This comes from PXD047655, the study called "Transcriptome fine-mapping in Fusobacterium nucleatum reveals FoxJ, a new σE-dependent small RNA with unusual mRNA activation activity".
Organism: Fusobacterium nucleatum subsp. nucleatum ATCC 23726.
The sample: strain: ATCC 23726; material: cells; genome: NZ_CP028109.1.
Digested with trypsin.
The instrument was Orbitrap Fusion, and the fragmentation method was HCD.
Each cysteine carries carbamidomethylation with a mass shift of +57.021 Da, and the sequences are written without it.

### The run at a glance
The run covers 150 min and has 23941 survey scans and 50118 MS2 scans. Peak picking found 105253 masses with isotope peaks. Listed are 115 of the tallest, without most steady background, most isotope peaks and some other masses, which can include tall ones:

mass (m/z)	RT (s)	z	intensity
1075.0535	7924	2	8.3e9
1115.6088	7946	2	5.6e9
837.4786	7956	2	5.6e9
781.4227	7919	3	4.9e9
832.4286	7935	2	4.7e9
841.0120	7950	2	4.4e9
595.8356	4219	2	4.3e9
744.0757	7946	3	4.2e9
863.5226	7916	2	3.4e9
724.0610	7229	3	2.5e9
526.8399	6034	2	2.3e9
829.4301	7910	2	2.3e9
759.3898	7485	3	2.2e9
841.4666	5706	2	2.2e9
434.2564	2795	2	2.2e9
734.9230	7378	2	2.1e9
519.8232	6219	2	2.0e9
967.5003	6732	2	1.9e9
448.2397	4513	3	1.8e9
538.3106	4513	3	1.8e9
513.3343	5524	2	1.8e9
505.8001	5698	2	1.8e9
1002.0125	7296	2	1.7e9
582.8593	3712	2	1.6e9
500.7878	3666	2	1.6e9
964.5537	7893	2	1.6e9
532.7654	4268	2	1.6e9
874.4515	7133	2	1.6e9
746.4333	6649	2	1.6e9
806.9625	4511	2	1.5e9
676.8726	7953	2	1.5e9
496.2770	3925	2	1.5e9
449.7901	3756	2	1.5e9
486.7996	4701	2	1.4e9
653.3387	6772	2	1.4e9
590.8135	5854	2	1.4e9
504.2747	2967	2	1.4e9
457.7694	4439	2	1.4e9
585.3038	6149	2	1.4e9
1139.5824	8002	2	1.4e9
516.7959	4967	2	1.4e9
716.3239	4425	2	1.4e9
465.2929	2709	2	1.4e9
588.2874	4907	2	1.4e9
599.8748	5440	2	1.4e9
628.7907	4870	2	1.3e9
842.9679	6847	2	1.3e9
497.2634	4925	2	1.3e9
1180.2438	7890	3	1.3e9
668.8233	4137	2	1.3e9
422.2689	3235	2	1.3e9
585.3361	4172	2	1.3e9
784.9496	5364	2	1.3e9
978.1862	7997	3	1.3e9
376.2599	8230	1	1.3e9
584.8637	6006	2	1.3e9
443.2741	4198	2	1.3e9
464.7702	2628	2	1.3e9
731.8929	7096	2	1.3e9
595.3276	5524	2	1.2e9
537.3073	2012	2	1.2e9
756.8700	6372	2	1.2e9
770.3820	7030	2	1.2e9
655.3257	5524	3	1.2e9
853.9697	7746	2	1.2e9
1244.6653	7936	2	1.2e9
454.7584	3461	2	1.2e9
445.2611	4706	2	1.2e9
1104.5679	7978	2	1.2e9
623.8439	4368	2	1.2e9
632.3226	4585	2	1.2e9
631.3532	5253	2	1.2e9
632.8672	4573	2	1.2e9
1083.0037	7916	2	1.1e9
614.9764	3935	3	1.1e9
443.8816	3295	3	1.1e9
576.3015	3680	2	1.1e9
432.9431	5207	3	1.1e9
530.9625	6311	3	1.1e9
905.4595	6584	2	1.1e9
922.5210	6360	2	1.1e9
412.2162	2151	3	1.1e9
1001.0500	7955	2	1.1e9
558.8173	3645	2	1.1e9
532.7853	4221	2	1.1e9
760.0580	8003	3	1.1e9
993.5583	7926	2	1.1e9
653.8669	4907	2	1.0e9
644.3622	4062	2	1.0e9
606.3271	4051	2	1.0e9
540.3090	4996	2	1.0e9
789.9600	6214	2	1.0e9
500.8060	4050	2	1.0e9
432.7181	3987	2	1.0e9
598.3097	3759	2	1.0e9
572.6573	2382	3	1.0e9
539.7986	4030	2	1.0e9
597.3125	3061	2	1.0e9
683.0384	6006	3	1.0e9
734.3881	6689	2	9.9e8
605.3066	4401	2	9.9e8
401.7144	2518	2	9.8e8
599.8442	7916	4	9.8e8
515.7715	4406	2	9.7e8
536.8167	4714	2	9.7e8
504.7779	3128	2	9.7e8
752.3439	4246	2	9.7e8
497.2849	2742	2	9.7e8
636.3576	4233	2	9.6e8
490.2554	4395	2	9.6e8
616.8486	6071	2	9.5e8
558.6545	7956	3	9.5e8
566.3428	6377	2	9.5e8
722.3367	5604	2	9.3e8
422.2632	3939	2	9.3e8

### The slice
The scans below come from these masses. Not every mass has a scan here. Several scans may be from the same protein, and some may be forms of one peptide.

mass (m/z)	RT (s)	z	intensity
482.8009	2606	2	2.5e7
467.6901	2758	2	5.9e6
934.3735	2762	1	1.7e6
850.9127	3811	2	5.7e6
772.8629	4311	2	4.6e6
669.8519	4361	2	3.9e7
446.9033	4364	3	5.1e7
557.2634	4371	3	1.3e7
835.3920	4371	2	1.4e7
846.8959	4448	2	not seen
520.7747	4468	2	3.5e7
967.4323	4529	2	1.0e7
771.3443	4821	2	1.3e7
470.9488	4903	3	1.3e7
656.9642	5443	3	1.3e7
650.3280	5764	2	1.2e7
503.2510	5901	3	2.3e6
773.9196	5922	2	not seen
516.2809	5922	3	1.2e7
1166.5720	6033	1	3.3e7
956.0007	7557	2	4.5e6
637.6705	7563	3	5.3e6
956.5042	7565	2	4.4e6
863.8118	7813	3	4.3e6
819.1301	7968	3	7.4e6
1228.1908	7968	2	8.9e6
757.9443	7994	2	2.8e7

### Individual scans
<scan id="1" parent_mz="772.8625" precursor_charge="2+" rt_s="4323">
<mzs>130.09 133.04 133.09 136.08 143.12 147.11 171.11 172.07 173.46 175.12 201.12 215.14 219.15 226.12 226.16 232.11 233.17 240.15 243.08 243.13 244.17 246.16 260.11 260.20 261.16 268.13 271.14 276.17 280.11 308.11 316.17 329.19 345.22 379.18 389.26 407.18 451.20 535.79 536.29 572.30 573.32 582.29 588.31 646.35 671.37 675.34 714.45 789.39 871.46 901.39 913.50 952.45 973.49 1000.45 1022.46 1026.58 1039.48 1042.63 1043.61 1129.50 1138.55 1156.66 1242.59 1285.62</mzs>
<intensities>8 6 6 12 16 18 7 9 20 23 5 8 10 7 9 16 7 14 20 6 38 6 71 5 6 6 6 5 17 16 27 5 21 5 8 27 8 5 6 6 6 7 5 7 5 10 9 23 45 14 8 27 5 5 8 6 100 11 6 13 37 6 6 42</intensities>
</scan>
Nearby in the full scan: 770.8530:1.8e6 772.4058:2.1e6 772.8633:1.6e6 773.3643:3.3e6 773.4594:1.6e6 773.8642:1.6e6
Ranked matches:
- VCFVSYNSNEGIR: 99%
Source protein: Formimidoylglutamase (hutG, Q8RFN0)
Peak identities: Imm-C(cam) = 133.04, Imm-Y = 136.08, int(GI-CO) = 143.12, int(GI) = 171.11, y1 = 175.12, a2 = 232.11, b2 = 260.11, int(CF-CO) = 280.11, int(CF) = 308.11, y3 = 345.22, a3 = 379.18, b3 = 407.18, y5 = 588.31, y6 = 675.34, y7 = 789.39, y8 = 952.45, y9-NH3 = 1022.46, y9 = 1039.48, y10 = 1138.55, y11 = 1285.62

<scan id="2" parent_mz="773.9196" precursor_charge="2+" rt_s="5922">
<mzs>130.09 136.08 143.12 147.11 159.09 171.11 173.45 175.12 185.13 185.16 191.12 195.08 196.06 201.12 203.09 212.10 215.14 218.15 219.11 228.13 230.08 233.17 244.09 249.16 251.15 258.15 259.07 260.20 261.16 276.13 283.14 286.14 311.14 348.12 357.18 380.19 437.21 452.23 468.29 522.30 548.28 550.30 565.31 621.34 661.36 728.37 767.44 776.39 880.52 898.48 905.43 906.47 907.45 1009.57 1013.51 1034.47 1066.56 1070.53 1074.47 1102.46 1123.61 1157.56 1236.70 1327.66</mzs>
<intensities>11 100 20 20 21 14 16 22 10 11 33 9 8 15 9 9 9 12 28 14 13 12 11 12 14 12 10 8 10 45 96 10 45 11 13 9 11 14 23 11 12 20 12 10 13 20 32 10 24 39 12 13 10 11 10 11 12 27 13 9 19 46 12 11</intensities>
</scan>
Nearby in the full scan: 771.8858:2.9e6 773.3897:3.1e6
Ranked matches:
- YFLNELGLEHLAK: 99%
Source protein: ABC transporter, ATP-binding protein (HMPREF0397_0843, D5RCA8)
Peak identities: y1-NH3 = 130.09, Imm-Y = 136.08, y1 = 147.11, y2-NH3 = 201.12, y2 = 218.15, a2 = 283.14, b2 = 311.14, int(LNE) = 357.18, int(LEH) = 380.19, int(GLEH) = 437.21, y4 = 468.29, y7 = 767.44, y9 = 1009.57, y10 = 1123.61, y11 = 1236.70
Probable second peptide in the scan: AFGLSGDGLYLYNR, charge 2, m/z 773.39; its peaks: y1 = 175.12, b2 = 219.11, b3 = 276.13, y3 = 452.23, y4 = 565.31, y5 = 728.37, y7 = 898.48, y8 = 1013.51, y9 = 1070.53, y10 = 1157.56, y12 = 1327.66

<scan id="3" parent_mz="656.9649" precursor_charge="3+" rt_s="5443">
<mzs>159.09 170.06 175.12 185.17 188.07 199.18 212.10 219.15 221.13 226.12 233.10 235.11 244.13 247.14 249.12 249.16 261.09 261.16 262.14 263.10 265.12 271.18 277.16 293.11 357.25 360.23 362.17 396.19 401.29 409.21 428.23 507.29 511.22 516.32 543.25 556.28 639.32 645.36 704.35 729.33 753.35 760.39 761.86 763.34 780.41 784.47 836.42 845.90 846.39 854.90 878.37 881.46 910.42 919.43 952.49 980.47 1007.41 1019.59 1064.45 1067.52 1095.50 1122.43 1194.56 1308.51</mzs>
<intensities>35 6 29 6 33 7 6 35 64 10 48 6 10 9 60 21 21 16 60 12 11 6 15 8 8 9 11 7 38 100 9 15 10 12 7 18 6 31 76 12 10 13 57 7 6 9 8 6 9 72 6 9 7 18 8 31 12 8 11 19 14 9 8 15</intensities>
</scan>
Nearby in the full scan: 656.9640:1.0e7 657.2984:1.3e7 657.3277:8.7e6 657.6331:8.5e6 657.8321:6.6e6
Ranked matches:
- MEWN[Deamidated]GRVDGYDEDILR: 99%
Source protein: Formimidoylglutamase (hutG, Q8RFN0)
Peak identities: Imm-W = 159.09, y1 = 175.12, a2 = 233.10, b2 = 261.09, y2-NH3 = 271.18, y3 = 401.29, int(N[Deamidated]GRV) = 428.23, y4 = 516.32, y5 = 645.36, y12^2 = 704.35, y13-NH3^2 = 753.35, y6 = 760.39, y13^2 = 761.86, y14-H2O^2 = 845.90, y14-NH3^2 = 846.39, y14^2 = 854.90, y15-H2O^2 = 910.42, y15^2 = 919.43, y8 = 980.47, y9 = 1095.50, y10 = 1194.56

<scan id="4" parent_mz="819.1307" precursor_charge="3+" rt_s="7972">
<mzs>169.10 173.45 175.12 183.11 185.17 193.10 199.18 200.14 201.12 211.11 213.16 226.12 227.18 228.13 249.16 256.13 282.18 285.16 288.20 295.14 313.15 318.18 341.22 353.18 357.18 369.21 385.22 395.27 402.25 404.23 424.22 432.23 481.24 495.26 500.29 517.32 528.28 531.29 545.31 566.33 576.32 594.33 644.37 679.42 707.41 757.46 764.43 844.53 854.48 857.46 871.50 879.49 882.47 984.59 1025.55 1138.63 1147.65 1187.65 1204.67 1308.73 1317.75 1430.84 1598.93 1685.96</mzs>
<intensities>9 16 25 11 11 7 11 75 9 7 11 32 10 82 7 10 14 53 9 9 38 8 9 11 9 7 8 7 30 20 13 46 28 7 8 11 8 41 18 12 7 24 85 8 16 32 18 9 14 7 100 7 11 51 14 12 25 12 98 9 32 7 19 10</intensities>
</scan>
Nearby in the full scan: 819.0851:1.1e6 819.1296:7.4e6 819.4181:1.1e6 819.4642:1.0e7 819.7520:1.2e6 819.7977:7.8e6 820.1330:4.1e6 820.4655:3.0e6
Ranked matches:
- NIGFIPQSPALLGYLNILENIR: 99%
Source protein: ABC transporter, ATP-binding protein (HMPREF0397_0843, D5RCA8)
Peak identities: int(PA) = 169.10, y1 = 175.12, int(LL-CO) = 199.18, a2 = 200.14, b2-NH3 = 211.11, int(PQ) = 226.12, int(LL) = 227.18, b2 = 228.13, int(SPA) = 256.13, int(PAL) = 282.18, b3 = 285.16, y2 = 288.20, int(PQS-H2O) = 295.14, int(PQS) = 313.15, int(IGF) = 318.18, int(LNI) = 341.22, int(LEN) = 357.18, int(SPAL) = 369.21, y3-NH3 = 385.22, int(PALL) = 395.27, y3 = 402.25, a4 = 404.23, b4 = 432.23, int(PQSPA) = 481.24, a5 = 517.32, b5-NH3 = 528.28, y4 = 531.29, b5 = 545.31, y10-NH3^2 = 594.33, y5 = 644.37, y12-NH3^2 = 707.41, y6 = 757.46, y7-NH3 = 854.48, b8 = 857.46, y7 = 871.50, y8 = 984.59, b10 = 1025.55, b11 = 1138.63, y9 = 1147.65, y10-NH3 = 1187.65, y10 = 1204.67, b13 = 1308.73, y11 = 1317.75, y12 = 1430.84, y14 = 1598.93, y15 = 1685.96

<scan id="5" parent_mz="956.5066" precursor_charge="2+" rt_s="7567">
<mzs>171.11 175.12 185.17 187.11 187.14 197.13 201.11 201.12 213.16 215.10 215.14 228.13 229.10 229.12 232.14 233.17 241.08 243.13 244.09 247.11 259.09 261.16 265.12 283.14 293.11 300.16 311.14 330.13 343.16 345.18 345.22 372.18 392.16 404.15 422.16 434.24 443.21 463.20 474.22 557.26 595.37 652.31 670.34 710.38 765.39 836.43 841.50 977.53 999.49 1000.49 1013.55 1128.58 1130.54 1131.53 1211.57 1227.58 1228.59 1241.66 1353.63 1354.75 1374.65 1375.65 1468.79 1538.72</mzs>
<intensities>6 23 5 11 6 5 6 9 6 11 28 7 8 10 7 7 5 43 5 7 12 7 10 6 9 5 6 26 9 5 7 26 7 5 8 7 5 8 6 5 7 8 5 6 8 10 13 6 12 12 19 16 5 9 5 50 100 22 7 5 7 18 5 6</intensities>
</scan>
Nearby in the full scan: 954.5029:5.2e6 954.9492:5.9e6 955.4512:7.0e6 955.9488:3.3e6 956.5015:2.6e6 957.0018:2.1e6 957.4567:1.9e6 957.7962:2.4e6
Ranked matches:
- DVDLNILDGDFVHIIGR via the M+1 peak: 90%
Source protein: ABC transporter, ATP-binding protein (HMPREF0397_0843, D5RCA8)
Peak identities: y1 = 175.12, a2 = 187.11, b2 = 215.10, y2 = 232.14, b3 = 330.13, int(DLN) = 343.16, y3 = 345.22, b4 = 443.21, b5 = 557.26, y5 = 595.37, b6 = 670.34, y7 = 841.50, y9 = 1013.55, y10 = 1128.58, y11 = 1241.66, y12 = 1354.75, y13 = 1468.79
Probable second peptide in the scan: LEEYFPMYALFQSDR, charge 2, m/z 954.95; its peaks: b2 = 243.13, b3 = 372.18, y5 = 652.31, y6 = 765.39, y7 = 836.43, y8 = 999.49, y9 = 1130.54, y10 = 1227.58, y11 = 1374.65

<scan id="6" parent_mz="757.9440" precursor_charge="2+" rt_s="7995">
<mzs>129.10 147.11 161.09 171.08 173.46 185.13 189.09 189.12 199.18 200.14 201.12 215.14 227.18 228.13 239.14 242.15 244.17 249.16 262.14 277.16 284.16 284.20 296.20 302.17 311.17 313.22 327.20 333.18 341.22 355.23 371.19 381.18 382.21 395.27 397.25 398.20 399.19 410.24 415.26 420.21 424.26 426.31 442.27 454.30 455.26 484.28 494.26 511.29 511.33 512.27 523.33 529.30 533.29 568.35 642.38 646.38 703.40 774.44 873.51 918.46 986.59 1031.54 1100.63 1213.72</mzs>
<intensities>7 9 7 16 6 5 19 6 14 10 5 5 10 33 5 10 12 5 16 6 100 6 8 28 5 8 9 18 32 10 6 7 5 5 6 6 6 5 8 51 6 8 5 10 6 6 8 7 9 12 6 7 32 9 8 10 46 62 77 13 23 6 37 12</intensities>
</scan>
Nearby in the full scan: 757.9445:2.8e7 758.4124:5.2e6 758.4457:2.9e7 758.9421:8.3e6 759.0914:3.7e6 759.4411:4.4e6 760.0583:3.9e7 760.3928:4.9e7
Ranked matches:
- STLLNIVAGLLSADK: 99%
Source protein: ABC transporter, ATP-binding protein (HMPREF0397_0843, D5RCA8)
Peak identities: y1-H2O = 129.10, y1 = 147.11, a2 = 161.09, b2-H2O = 171.08, b2 = 189.09, int(LL-CO) = 199.18, int(LN-CO) = 200.14, int(LS) = 201.12, int(TL) = 215.14, int(LL) = 227.18, int(LN) = 228.13, int(AGL) = 242.15, y2 = 262.14, b3-H2O = 284.16, int(IVA) = 284.20, b3 = 302.17, int(NIV) = 327.20, y3 = 333.18, int(LLN) = 341.22, int(AGLL) = 355.23, b4-H2O = 397.25, b4 = 415.26, y4 = 420.21, int(TLLN) = 442.27, int(LLNI) = 454.30, b5-H2O = 511.29, b5-NH3 = 512.27, b5 = 529.30, y5 = 533.29, b6 = 642.38, y6 = 646.38, y7 = 703.40, y8 = 774.44, y9 = 873.51, y10 = 986.59, y11 = 1100.63, y12 = 1213.72

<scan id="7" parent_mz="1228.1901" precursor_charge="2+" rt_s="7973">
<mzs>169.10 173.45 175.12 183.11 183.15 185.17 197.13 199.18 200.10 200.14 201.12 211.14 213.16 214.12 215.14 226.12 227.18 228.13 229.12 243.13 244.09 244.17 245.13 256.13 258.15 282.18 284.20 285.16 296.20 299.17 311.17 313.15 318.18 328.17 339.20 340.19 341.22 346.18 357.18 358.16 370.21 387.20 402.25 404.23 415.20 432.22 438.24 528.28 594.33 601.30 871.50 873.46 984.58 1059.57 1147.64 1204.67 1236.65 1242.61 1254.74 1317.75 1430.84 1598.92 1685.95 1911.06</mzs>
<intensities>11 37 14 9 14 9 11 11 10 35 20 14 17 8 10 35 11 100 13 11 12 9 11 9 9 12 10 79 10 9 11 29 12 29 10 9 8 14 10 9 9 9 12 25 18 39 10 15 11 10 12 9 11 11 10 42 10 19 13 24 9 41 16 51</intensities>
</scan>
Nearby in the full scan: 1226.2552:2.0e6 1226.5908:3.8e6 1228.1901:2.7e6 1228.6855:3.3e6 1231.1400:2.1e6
The same neutral mass as scan 4, in a different charge state and at about the same time. The peaks in common include scan 4's y7, y8, y9, y10, y11, y12, y14 and y15.
Ranked matches:
- NIGFIPQSPALLGYLNILENIR: 99%
Source protein: ABC transporter, ATP-binding protein (HMPREF0397_0843, D5RCA8)
Peak identities: int(PA) = 169.10, y1 = 175.12, int(IP-CO) = 183.15, int(LL-CO) = 199.18, a2 = 200.14, int(IP) = 211.14, int(LE-CO) = 215.14, int(PQ) = 226.12, int(LL) = 227.18, b2 = 228.13, int(LE) = 243.13, int(EN) = 244.09, int(SPA) = 256.13, int(PAL) = 282.18, int(LLG) = 284.20, b3 = 285.16, int(PQS) = 313.15, int(IGF) = 318.18, int(IPQ) = 339.20, int(LNI) = 341.22, int(LEN) = 357.18, y3 = 402.25, a4 = 404.23, b4-NH3 = 415.20, b4 = 432.22, b5-NH3 = 528.28, int(PQSPAL) = 594.33, y7 = 871.50, y8 = 984.58, y9 = 1147.64, y10 = 1204.67, y11 = 1317.75, y12 = 1430.84, y14 = 1598.92, y15 = 1685.95, y17 = 1911.06

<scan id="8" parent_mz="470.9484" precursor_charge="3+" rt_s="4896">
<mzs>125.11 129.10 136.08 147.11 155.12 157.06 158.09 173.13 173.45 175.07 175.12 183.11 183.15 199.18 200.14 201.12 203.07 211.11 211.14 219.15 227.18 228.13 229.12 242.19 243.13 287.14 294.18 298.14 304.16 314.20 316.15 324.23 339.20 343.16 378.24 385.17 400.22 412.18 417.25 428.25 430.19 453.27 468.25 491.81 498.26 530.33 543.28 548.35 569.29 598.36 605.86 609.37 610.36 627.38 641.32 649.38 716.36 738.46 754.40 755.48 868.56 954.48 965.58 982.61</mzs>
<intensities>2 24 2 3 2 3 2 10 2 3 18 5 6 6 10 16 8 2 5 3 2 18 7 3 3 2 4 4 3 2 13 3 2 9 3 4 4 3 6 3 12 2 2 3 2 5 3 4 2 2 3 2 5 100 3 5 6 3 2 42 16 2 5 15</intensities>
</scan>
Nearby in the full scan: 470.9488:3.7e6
Ranked matches:
- LSDLNIKPILER: 99%
Source protein: Formimidoylglutamase (hutG, Q8RFN0)
Peak identities: y1-NH3 = 158.09, a2 = 173.13, int(SD-CO) = 175.07, y1 = 175.12, b2-H2O = 183.11, int(PI-CO) = 183.15, int(IL-CO) = 199.18, int(LN-CO) = 200.14, b2 = 201.12, int(SD) = 203.07, int(PI) = 211.14, int(IL) = 227.18, int(LN) = 228.13, int(DL) = 229.12, int(IK) = 242.19, int(LE) = 243.13, y2-NH3 = 287.14, b3-H2O = 298.14, y2 = 304.16, y5^2 = 314.20, b3 = 316.15, int(PIL) = 324.23, int(DLN) = 343.16, y6^2 = 378.24, y3-NH3 = 400.22, y3 = 417.25, int(SDLN) = 430.19, int(PILE) = 453.27, y8^2 = 491.81, y4 = 530.33, b5 = 543.28, y9^2 = 548.35, y10^2 = 605.86, y5-H2O = 609.37, y5-NH3 = 610.36, y5 = 627.38, y11^2 = 649.38, y6-NH3 = 738.46, y6 = 755.48, y7 = 868.56, y8-NH3 = 965.58, y8 = 982.61

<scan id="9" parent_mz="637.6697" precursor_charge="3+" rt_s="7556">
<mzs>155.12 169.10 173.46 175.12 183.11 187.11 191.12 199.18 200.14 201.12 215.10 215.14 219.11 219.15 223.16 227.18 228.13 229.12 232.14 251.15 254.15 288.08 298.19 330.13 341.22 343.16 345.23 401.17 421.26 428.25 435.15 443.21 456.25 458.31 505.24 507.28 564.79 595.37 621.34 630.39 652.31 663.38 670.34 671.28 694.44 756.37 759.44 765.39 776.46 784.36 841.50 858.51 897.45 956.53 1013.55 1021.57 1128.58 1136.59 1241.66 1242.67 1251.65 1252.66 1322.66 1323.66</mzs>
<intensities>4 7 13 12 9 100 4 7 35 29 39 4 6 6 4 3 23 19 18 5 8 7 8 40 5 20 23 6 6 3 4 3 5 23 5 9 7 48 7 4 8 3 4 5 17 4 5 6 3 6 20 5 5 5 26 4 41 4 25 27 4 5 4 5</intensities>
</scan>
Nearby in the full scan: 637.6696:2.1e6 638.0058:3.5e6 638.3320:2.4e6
Ranked matches:
- DVDLNILDGDFVHIIGR: 99%
Source protein: ABC transporter, ATP-binding protein (HMPREF0397_0843, D5RCA8)
Peak identities: y1 = 175.12, a2 = 187.11, int(IL-CO) = 199.18, int(LN-CO) = 200.14, int(DL-CO) = 201.12, b2 = 215.10, int(HI-CO) = 223.16, int(IL) = 227.18, int(LN) = 228.13, int(DL) = 229.12, y2 = 232.14, int(HI) = 251.15, int(DGD) = 288.08, y5^2 = 298.19, b3 = 330.13, int(LNI) = 341.22, int(DLN) = 343.16, y3 = 345.23, int(LDGD) = 401.17, y7^2 = 421.26, int(DGDF) = 435.15, b4 = 443.21, int(DLNI) = 456.25, y4 = 458.31, y9^2 = 507.28, y10^2 = 564.79, y5 = 595.37, y11^2 = 621.34, b6 = 670.34, y6 = 694.44, y7 = 841.50, y8 = 956.53, y9 = 1013.55, y10 = 1128.58, y11 = 1241.66, y11 iso1 = 1242.67

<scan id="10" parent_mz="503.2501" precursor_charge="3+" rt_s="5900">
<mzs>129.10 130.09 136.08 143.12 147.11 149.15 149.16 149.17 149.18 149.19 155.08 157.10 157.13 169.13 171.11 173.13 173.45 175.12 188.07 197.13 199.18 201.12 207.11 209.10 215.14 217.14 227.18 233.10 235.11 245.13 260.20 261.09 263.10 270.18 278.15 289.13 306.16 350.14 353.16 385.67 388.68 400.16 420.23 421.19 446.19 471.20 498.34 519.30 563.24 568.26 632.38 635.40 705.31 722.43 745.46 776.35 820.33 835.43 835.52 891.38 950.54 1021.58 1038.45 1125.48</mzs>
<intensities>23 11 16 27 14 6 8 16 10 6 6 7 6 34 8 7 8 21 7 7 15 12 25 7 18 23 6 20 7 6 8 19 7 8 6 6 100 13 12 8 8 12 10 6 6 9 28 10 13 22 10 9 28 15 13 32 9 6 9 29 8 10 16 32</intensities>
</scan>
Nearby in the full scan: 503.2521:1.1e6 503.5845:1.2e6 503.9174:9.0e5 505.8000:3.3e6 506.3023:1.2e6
Ranked matches:
- VGIISFDAHFDMR: 99%
Source protein: Formimidoylglutamase (hutG, Q8RFN0)
Peak identities: a2 = 129.10, b2 = 157.10, y1 = 175.12, b3 = 270.18, y2-NH3 = 289.13, y2 = 306.16, int(SFD) = 350.14, y5^2 = 353.16, y6^2 = 388.68, int(HFD) = 400.16, y3 = 421.19, y7^2 = 446.19, int(FDAH) = 471.20, y9^2 = 563.24, y4 = 568.26, y5 = 705.31, y6 = 776.35, y7 = 891.38, y8 = 1038.45, y9 = 1125.48
Probable second peptide in the scan: LMELADLSHPLLR, charge 3, m/z 503.28; its peaks: b2 = 245.13, y4 = 498.34, y5 = 635.40, y6 = 722.43, y7 = 835.52, y8 = 950.54, y9 = 1021.58

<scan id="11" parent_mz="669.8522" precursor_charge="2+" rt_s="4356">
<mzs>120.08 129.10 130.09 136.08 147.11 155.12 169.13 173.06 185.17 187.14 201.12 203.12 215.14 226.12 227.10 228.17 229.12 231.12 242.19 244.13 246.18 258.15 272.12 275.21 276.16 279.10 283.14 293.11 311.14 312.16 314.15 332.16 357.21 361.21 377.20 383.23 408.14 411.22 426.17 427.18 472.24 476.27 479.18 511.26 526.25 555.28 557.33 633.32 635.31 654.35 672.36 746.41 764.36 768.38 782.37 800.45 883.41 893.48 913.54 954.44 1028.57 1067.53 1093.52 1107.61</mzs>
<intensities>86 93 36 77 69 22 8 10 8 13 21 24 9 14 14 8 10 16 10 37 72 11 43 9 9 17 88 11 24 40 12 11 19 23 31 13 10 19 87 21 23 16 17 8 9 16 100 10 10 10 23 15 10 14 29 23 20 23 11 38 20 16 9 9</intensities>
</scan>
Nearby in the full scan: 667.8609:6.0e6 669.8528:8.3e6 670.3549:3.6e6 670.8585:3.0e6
Ranked matches:
- FYDLKDPVDVK: 99%
Source protein: Formimidoylglutamase (hutG, Q8RFN0)
Peak identities: Imm-F = 120.08, y1-H2O = 129.10, y1-NH3 = 130.09, Imm-Y = 136.08, y1 = 147.11, int(DL-CO) = 201.12, y2-H2O = 228.17, int(DL) = 229.12, int(LK) = 242.19, int(KD) = 244.13, y2 = 246.18, int(YD) = 279.10, a2 = 283.14, b2 = 311.14, int(DPV) = 312.16, int(DLK) = 357.21, y3 = 361.21, int(PVDV) = 411.22, b3 = 426.17, int(DLKD) = 472.24, y5 = 557.33, y6-H2O = 654.35, y6 = 672.36, b6-H2O = 764.36, b6 = 782.37, y7 = 800.45, y8 = 913.54, y9 = 1028.57, b9 = 1093.52

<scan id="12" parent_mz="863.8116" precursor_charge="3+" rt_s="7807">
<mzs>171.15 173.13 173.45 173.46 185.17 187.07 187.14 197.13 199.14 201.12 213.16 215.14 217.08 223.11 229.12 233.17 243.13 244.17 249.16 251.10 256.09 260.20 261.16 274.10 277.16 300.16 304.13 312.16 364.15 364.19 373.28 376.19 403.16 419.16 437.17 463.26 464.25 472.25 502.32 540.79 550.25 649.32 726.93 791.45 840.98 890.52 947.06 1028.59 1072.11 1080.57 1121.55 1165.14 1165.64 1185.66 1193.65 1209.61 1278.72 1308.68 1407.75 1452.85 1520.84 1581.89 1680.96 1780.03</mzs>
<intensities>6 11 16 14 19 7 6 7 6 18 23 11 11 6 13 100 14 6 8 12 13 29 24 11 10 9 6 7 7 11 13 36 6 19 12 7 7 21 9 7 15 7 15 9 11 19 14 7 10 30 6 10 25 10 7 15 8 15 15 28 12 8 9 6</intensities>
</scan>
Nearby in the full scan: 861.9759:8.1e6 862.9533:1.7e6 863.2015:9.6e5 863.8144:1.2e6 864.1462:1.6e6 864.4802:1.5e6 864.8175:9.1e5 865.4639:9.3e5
Ranked matches:
- FIDASYIVVEPLNRDEILEILK: 95%
Source protein: DUF4299 domain-containing protein (HMPREF0397_1356, D5RDS1)
Peak identities: int(VV-CO) = 171.15, int(IV-CO) = 185.17, int(DA) = 187.07, y3^2 = 187.14, int(VV) = 199.14, int(ID-CO) = 201.12, int(IV) = 213.16, int(EI-CO) = 215.14, int(SY-CO) = 223.11, int(ID) = 229.12, a2 = 233.17, int(EI) = 243.13, int(YI-CO) = 249.16, int(SY) = 251.10, int(DAS-H2O) = 256.09, y2 = 260.20, b2 = 261.16, int(DAS) = 274.10, int(YI) = 277.16, int(IDA) = 300.16, int(SYI) = 364.19, y3 = 373.28, b3 = 376.19, int(DASY) = 437.17, int(SYIV) = 463.26, y4 = 502.32, y12^2 = 726.93, y13^2 = 791.45, y14^2 = 840.98, y15^2 = 890.52, y16^2 = 947.06, y17^2 = 1028.59, y18^2 = 1072.11, y20^2 = 1165.14, y20^2 iso1 = 1165.64, y12 = 1452.85, y13 = 1581.89, y14 = 1680.96, y15 = 1780.03

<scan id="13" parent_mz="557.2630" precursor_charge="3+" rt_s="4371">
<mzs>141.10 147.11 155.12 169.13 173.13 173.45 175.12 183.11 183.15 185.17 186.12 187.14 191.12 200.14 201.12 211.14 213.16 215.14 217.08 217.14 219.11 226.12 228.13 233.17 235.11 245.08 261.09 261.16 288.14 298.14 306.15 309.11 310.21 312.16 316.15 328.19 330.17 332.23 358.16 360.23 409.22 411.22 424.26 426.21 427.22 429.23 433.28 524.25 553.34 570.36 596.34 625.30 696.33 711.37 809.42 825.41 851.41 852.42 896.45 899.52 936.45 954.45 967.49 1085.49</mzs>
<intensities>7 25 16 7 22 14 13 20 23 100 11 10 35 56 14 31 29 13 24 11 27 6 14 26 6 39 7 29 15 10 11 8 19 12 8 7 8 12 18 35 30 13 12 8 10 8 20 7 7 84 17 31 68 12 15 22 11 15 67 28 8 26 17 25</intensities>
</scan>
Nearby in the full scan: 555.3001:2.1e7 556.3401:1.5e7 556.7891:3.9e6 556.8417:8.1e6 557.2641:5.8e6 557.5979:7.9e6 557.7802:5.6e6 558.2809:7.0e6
Ranked matches:
- NLDELMENDYTGKK: 99%
Source protein: Formimidoylglutamase (hutG, Q8RFN0)
Peak identities: y1 = 147.11, a2 = 200.14, b2 = 228.13, y3 = 332.23, y4 = 433.28, y5 = 596.34, y6 = 711.37, y7 = 825.41, y8-H2O = 936.45, y8 = 954.45, y9 = 1085.49
Probable second peptide in the scan: FASLATDSFR, charge 2, m/z 557.78; its peaks: y1 = 175.12, b2 = 219.11, b3 = 306.15, y3 = 409.22, y4 = 524.25, y5 = 625.30, y6 = 696.33, y7 = 809.42, y8 = 896.45, y9 = 967.49

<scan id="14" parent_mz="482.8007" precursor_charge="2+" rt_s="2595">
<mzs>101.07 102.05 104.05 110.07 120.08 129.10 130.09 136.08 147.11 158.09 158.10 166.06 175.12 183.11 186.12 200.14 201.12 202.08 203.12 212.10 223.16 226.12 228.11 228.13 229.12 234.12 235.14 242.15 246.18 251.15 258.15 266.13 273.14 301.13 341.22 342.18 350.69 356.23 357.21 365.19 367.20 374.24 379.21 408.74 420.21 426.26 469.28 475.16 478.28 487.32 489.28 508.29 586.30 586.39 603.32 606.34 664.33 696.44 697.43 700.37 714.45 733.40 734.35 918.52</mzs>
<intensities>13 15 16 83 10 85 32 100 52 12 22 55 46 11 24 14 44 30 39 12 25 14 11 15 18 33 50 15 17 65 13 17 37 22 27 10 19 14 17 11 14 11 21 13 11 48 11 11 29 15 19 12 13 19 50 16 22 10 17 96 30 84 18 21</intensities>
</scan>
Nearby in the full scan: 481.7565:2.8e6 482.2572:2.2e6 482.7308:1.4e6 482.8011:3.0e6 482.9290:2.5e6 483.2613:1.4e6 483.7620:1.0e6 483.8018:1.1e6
Ranked matches:
- IHQVIQVK: 99%
Source protein: Formimidoylglutamase (hutG, Q8RFN0)
Peak identities: Imm-Q = 101.07, Imm-H = 110.07, y1-H2O = 129.10, y1-NH3 = 130.09, y1 = 147.11, a2 = 223.16, y2 = 246.18, b2 = 251.15, int(QVI) = 341.22, y3-H2O = 356.23, y3-NH3 = 357.21, int(HQV) = 365.19, y3 = 374.24, b3 = 379.21, y7^2 = 426.26, int(QVIQ) = 469.28, b4 = 478.28, y4 = 487.32, y5 = 586.39, y6-NH3 = 697.43, y6 = 714.45

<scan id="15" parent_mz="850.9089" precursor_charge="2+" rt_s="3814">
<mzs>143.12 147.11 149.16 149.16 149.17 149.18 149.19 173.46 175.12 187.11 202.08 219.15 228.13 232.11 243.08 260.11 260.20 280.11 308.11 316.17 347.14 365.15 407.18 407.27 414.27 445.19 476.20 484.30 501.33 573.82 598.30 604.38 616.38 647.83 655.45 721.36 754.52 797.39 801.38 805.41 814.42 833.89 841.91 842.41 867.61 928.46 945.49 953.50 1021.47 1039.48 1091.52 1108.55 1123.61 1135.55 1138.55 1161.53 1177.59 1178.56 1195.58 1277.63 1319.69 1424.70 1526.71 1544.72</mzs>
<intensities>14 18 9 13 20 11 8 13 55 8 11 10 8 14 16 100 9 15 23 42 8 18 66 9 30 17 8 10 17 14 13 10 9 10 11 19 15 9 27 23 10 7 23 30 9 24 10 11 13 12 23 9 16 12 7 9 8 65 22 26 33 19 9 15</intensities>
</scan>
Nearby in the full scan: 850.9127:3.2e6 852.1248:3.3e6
Relative to scan 1, the neutral mass is about 156.09 Da heavier. Shared peaks include scan 1's b2, b3 and y1. Moved by the same mass: that scan's y3 to 501.33 (y4 here), y7 to 945.49 (y8 here), y8 to 1108.55 (y9 here), y9 to 1195.58 (y10 here).
Ranked matches:
- VCFVSYNSNEGIRR: 90%
Source protein: Formimidoylglutamase (hutG, Q8RFN0)
Peak identities: y1 = 175.12, int(VS) = 187.11, int(NS) = 202.08, a2 = 232.11, b2 = 260.11, int(CF-CO) = 280.11, int(CF) = 308.11, int(SYN-H2O) = 347.14, int(SYN) = 365.15, b3 = 407.18, y4-NH3 = 484.30, y4 = 501.33, y10^2 = 598.30, y11^2 = 647.83, y12^2 = 721.36, y13^2 = 801.38, y7-NH3 = 814.42, precursor-H2O^2 = 841.91, precursor-NH3^2 = 842.41, y8-NH3 = 928.46, y8 = 945.49, y9-NH3 = 1091.52, y9 = 1108.55, y10-NH3 = 1178.56, y10 = 1195.58, y11-NH3 = 1277.63, y12-NH3 = 1424.70, b13 = 1526.71

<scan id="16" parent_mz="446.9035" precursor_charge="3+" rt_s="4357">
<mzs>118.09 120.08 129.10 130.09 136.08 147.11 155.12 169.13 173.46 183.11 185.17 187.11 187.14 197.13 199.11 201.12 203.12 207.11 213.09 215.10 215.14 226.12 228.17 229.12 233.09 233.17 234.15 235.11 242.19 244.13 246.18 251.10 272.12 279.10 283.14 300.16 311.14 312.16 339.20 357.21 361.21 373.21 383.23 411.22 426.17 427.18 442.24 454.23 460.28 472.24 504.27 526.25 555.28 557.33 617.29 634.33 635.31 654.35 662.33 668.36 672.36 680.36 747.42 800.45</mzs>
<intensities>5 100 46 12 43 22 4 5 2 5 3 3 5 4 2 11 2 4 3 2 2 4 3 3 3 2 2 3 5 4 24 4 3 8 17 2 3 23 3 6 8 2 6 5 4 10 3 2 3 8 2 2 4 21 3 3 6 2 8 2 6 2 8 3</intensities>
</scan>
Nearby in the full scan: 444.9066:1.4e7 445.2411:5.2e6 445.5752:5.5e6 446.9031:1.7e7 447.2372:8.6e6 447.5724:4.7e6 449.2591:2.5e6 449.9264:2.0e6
Same neutral mass as scan 11, in a different charge state and at about the same time. The peaks in common include that scan's b2, b3, y1, y2, y3, y5, y6 and y7.
Ranked matches:
- FYDLKDPVDVK: 99%
Source protein: Formimidoylglutamase (hutG, Q8RFN0)
Peak identities: Imm-F = 120.08, y1-H2O = 129.10, y1-NH3 = 130.09, Imm-Y = 136.08, y1 = 147.11, int(PV-CO) = 169.13, int(VD-CO) = 187.11, int(PV) = 197.13, int(DL-CO) = 201.12, int(DP) = 213.09, int(VD) = 215.10, y2-H2O = 228.17, int(DL) = 229.12, int(LK) = 242.19, int(KD) = 244.13, y2 = 246.18, int(YD-CO) = 251.10, int(YD) = 279.10, a2 = 283.14, b2 = 311.14, int(DPV) = 312.16, int(DLK) = 357.21, y3 = 361.21, int(PVDV) = 411.22, b3 = 426.17, int(DPVD) = 427.18, y4 = 460.28, int(DLKD) = 472.24, y5 = 557.33, y6-H2O = 654.35, y6 = 672.36, y7 = 800.45

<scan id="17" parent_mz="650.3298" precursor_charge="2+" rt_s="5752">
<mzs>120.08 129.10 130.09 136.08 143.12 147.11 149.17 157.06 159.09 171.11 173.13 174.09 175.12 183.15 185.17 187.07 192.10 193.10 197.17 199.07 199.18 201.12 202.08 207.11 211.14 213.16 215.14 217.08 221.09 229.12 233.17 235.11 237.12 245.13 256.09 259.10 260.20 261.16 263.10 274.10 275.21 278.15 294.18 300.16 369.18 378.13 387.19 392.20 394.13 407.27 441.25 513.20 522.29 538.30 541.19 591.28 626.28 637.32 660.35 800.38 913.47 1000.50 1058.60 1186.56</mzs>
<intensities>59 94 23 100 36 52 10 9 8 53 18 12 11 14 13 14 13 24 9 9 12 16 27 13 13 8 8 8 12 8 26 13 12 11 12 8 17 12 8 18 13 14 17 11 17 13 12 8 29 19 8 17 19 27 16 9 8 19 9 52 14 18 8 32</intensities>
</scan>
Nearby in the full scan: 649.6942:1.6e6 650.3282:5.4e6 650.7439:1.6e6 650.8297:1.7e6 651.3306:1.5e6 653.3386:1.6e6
Ranked matches:
- IGESIYDDFIK: 99%
Source protein: DUF4299 domain-containing protein (HMPREF0397_1356, D5RDS1)
Peak identities: Imm-F = 120.08, y1-H2O = 129.10, y1-NH3 = 130.09, Imm-Y = 136.08, a2 = 143.12, y1 = 147.11, b2 = 171.11, int(SI-CO) = 173.13, int(GE) = 187.07, int(ES-H2O) = 199.07, int(SI) = 201.12, int(ES) = 217.08, int(FI-CO) = 233.17, int(DF-CO) = 235.11, int(GES-H2O) = 256.09, y2 = 260.20, int(FI) = 261.16, int(DF) = 263.10, int(GES) = 274.10, b3 = 300.16, b4-H2O = 369.18, int(DDF) = 378.13, b4 = 387.19, int(YDD) = 394.13, y3 = 407.27, y4 = 522.29, int(YDDF) = 541.19, y5 = 637.32, y6 = 800.38, y7 = 913.47, y8 = 1000.50, y10 = 1186.56

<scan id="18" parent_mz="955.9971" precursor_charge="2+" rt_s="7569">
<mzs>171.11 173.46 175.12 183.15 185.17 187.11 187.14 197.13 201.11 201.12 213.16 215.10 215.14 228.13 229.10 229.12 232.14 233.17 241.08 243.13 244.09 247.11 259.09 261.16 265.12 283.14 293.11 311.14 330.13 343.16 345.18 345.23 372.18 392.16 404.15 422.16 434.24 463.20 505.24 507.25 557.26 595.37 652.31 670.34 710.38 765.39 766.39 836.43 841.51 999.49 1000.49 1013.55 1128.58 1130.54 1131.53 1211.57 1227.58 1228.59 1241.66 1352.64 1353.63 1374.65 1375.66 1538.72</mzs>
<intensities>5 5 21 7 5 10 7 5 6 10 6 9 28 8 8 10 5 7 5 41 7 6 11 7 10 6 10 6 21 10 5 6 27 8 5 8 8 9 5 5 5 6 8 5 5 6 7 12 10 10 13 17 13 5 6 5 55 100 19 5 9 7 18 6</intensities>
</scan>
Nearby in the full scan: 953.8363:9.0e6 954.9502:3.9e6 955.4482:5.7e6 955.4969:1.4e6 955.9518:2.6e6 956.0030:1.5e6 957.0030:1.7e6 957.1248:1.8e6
The same neutral mass as scan 9, in a different charge state and at about the same time. The peaks in common include that scan's y1, y2, y3, y5, y7, y9, y10 and y11.
Ranked matches:
- DVDLNILDGDFVHIIGR: 90%
Source protein: ABC transporter, ATP-binding protein (HMPREF0397_0843, D5RCA8)
Peak identities: y1 = 175.12, a2 = 187.11, b2 = 215.10, y2 = 232.14, b3 = 330.13, int(DLN) = 343.16, y3 = 345.23, b5 = 557.26, y5 = 595.37, b6 = 670.34, b7-NH3 = 766.39, y7 = 841.51, y9 = 1013.55, y10 = 1128.58, y11 = 1241.66
Probable second peptide in the scan: LEEYFPMYALFQSDR, charge 2, m/z 954.95; its peaks: b2 = 243.13, b3 = 372.18, y4 = 505.24, y5 = 652.31, y6 = 765.39, y7 = 836.43, y8 = 999.49, y10 = 1227.58, y11 = 1374.65

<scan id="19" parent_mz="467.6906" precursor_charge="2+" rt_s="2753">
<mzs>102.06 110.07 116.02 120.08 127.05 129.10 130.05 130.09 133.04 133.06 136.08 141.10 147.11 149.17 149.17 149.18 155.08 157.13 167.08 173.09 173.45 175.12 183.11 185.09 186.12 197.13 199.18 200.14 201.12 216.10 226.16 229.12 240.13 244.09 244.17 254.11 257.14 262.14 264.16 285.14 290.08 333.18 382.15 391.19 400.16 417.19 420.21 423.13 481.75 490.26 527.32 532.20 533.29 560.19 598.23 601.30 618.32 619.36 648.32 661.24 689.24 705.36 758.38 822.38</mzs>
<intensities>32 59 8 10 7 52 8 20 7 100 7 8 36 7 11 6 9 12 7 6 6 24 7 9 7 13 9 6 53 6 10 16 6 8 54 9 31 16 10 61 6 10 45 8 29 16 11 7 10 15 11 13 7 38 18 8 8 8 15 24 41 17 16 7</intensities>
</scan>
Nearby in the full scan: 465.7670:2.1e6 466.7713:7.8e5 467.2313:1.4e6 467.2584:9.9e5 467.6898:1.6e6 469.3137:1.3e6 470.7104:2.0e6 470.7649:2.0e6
Ranked matches:
- HFDCEIN: 95%
Source protein: Formimidoylglutamase (hutG, Q8RFN0)
Peak identities: Imm-E = 102.06, Imm-H = 110.07, Imm-F = 120.08, Imm-C(cam) = 133.04, y1 = 133.06, y2-NH3 = 229.12, a2 = 257.14, b2 = 285.14, b3-H2O = 382.15, b3 = 400.16, int(FDC) = 423.13, a4 = 532.20, b4 = 560.19, a5 = 661.24, b5 = 689.24

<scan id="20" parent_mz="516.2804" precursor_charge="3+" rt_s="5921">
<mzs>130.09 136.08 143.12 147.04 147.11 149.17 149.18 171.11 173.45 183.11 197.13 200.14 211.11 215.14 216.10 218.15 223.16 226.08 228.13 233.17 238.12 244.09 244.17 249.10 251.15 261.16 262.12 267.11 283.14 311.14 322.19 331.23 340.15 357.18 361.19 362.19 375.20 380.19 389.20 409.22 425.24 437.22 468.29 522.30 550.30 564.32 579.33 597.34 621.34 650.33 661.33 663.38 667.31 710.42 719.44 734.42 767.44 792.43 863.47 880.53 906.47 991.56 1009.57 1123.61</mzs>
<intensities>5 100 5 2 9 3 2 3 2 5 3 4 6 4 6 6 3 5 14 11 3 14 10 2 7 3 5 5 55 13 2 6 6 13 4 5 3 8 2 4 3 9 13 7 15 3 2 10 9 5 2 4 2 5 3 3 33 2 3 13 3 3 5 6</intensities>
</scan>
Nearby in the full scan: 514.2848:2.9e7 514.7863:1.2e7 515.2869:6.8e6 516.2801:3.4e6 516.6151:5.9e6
The same neutral mass as scan 2, in a different charge state and at about the same time. Shared peaks include that scan's b2, y1, y2, y4, y7, y9 and y10.
Ranked matches:
- YFLNELGLEHLAK: 99%
Source protein: ABC transporter, ATP-binding protein (HMPREF0397_0843, D5RCA8)
Peak identities: y1-NH3 = 130.09, Imm-Y = 136.08, int(LG-CO) = 143.12, y1 = 147.11, int(LG) = 171.11, y2-H2O = 200.14, int(NE-CO) = 216.10, y2 = 218.15, int(HL-CO) = 223.16, int(NE-H2O) = 226.08, int(LN) = 228.13, int(FL-CO) = 233.17, int(NE) = 244.09, int(EH-H2O) = 249.10, int(HL) = 251.15, int(FL) = 261.16, int(EH) = 267.11, a2 = 283.14, b2 = 311.14, int(HLA) = 322.19, y3 = 331.23, int(LNE) = 357.18, int(FLN) = 375.20, int(LEH) = 380.19, int(GLEH) = 437.22, y4 = 468.29, y5-H2O = 579.33, y5 = 597.34, b5 = 667.31, y6 = 710.42, y7 = 767.44, y8 = 880.53, y9-H2O = 991.56, y9 = 1009.57, y10 = 1123.61

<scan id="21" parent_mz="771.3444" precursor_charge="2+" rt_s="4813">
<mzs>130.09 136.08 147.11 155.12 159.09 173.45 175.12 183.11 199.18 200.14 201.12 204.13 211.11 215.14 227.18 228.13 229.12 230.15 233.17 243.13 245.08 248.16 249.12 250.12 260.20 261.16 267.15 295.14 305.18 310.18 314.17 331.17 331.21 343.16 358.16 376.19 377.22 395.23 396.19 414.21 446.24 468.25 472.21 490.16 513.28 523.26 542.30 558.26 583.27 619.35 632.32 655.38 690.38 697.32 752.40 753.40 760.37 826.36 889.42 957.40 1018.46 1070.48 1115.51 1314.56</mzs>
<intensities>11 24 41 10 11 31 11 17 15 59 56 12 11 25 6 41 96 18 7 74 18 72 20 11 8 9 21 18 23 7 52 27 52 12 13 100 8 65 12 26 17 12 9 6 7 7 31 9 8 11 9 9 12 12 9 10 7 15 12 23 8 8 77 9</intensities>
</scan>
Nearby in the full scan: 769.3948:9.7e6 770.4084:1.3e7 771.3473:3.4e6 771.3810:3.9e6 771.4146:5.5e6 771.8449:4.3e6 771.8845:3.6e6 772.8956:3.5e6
Compared with scan 13, this peptide measures about 128.09 Da lighter. Recurring here: that scan's b2 and y1. Shifted by that mass: scan 13's y3 to 204.13 (y2 here), y4 to 305.18 (y3 here), y5 to 468.25 (y4 here), y6 to 583.27 (y5 here), y7 to 697.32 (y6 here).
Ranked matches:
- NLDELMENDYTGK: 99%
Source protein: Formimidoylglutamase (hutG, Q8RFN0)
Peak identities: y1-NH3 = 130.09, Imm-Y = 136.08, y1 = 147.11, a2 = 200.14, y2 = 204.13, b2-NH3 = 211.11, b2 = 228.13, y3 = 305.18, b3 = 343.16, int(LDE) = 358.16, y4 = 468.25, b4 = 472.21, int(MEND) = 490.16, y5 = 583.27, y6 = 697.32, y7 = 826.36, y8 = 957.40, y9 = 1070.48, y11 = 1314.56
Probable second peptide in the scan: LEALPEEQWDGVR, charge 2, m/z 771.38; its peaks: y1 = 175.12, b2 = 243.13, b3 = 314.17, y3 = 331.21, y4 = 446.24, y5 = 632.32, y6 = 760.37, y7 = 889.42, y8 = 1018.46, y9 = 1115.51

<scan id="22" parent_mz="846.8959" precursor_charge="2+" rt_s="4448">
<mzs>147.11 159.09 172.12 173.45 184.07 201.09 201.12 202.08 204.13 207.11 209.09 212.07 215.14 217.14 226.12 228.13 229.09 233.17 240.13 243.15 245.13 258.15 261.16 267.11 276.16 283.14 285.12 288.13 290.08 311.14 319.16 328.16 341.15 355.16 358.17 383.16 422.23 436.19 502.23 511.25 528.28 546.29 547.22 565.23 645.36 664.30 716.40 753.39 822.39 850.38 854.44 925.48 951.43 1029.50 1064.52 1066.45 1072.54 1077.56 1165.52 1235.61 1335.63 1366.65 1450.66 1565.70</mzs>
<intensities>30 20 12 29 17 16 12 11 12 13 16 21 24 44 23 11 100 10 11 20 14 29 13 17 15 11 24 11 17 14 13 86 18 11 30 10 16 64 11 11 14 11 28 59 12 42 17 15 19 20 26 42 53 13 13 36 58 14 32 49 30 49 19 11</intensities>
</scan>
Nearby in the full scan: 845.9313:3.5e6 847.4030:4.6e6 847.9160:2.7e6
Ranked matches: unknown
Seems to contain ions of: NNVMYFATYTGREK, charge 2, m/z 847.41; its peaks: y1 = 147.11, b2 = 229.09, y2 = 276.16, b3 = 328.16, y6 = 753.39, y7 = 854.44, y8 = 925.48, y9 = 1072.54, y10 = 1235.61, y11 = 1366.65

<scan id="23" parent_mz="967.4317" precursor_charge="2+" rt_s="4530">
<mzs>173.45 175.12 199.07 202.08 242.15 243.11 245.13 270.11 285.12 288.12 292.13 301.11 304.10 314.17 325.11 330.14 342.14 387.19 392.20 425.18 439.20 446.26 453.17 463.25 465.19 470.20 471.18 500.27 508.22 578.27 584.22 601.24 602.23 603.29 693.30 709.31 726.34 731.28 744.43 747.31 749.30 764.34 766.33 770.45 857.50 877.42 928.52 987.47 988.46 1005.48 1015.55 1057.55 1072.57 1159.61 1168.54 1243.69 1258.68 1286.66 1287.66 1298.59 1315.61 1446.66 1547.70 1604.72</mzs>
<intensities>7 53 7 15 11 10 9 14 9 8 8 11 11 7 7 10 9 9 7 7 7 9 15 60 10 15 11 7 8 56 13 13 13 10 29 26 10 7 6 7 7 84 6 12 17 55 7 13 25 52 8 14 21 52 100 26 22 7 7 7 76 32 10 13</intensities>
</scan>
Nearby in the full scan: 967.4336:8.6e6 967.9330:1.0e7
Ranked matches:
- GANSGTMFYQIADDCKR: 99%
Source protein: Formimidoylglutamase (hutG, Q8RFN0)
Peak identities: y1 = 175.12, int(NS) = 202.08, int(QI) = 242.15, b3 = 243.11, int(YQ) = 292.13, b4 = 330.14, int(FYQ) = 439.20, y3 = 463.25, b6-H2O = 470.20, b6-NH3 = 471.18, y4 = 578.27, b7-H2O = 601.24, b7-NH3 = 602.23, y5 = 693.30, y6-NH3 = 747.31, b8-NH3 = 749.30, y6 = 764.34, y7 = 877.42, y8-H2O = 987.47, y8-NH3 = 988.46, y8 = 1005.48, y9 = 1168.54, y10-NH3 = 1298.59, y10 = 1315.61, y11 = 1446.66, y12 = 1547.70, y13 = 1604.72

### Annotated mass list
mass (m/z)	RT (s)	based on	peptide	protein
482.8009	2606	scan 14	IHQVIQVK	hutG
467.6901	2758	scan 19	HFDCEIN	hutG
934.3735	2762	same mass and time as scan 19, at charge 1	HFDCEIN	hutG
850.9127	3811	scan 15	VCFVSYNSNEGIRR	hutG
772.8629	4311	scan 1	VCFVSYNSNEGIR	hutG
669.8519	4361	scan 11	FYDLKDPVDVK	hutG
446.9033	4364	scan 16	FYDLKDPVDVK	hutG
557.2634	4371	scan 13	NLDELMENDYTGKK	hutG
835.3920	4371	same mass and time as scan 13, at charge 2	NLDELMENDYTGKK	hutG
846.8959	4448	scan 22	unknown	-
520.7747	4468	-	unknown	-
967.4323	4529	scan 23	GANSGTMFYQIADDCKR	hutG
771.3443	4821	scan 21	NLDELMENDYTGK	hutG
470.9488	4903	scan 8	LSDLNIKPILER	hutG
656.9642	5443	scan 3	MEWN[Deamidated]GRVDGYDEDILR	hutG
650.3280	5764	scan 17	IGESIYDDFIK	DUF4299 domain-containing protein (D5RDS1)
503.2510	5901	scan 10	VGIISFDAHFDMR	hutG
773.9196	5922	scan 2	YFLNELGLEHLAK	ABC transporter, ATP-binding protein (D5RCA8)
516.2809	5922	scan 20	YFLNELGLEHLAK	ABC transporter, ATP-binding protein (D5RCA8)
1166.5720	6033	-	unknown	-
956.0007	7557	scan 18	DVDLNILDGDFVHIIGR	ABC transporter, ATP-binding protein (D5RCA8)
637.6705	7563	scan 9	DVDLNILDGDFVHIIGR	ABC transporter, ATP-binding protein (D5RCA8)
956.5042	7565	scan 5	DVDLNILDGDFVHIIGR via the M+1 peak	ABC transporter, ATP-binding protein (D5RCA8)
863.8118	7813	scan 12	FIDASYIVVEPLNRDEILEILK	DUF4299 domain-containing protein (D5RDS1)
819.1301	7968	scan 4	NIGFIPQSPALLGYLNILENIR	ABC transporter, ATP-binding protein (D5RCA8)
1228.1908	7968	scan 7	NIGFIPQSPALLGYLNILENIR	ABC transporter, ATP-binding protein (D5RCA8)
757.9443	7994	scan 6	STLLNIVAGLLSADK	ABC transporter, ATP-binding protein (D5RCA8)

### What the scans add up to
- Scans 1, 3, 8, 10, 11, 13, 14, 15, 16, 19, 21 and 23: 11 peptides of Formimidoylglutamase (hutG, Q8RFN0). These scans cover residues 1-52, 82-92, 147-159, 164-180, 221-232 and 312-318 of its 318 residues.
- Scans 2, 4, 5, 6, 7, 9, 18 and 20: 4 peptides of ABC transporter, ATP-binding protein (HMPREF0397_0843, D5RCA8). These scans cover residues 23-39, 45-59, 84-105 and 123-135 of its 223 residues.
- Scans 12 and 17: 2 peptides of DUF4299 domain-containing protein (HMPREF0397_1356, D5RDS1). These scans cover residues 277-287 and 296-317 of its 317 residues.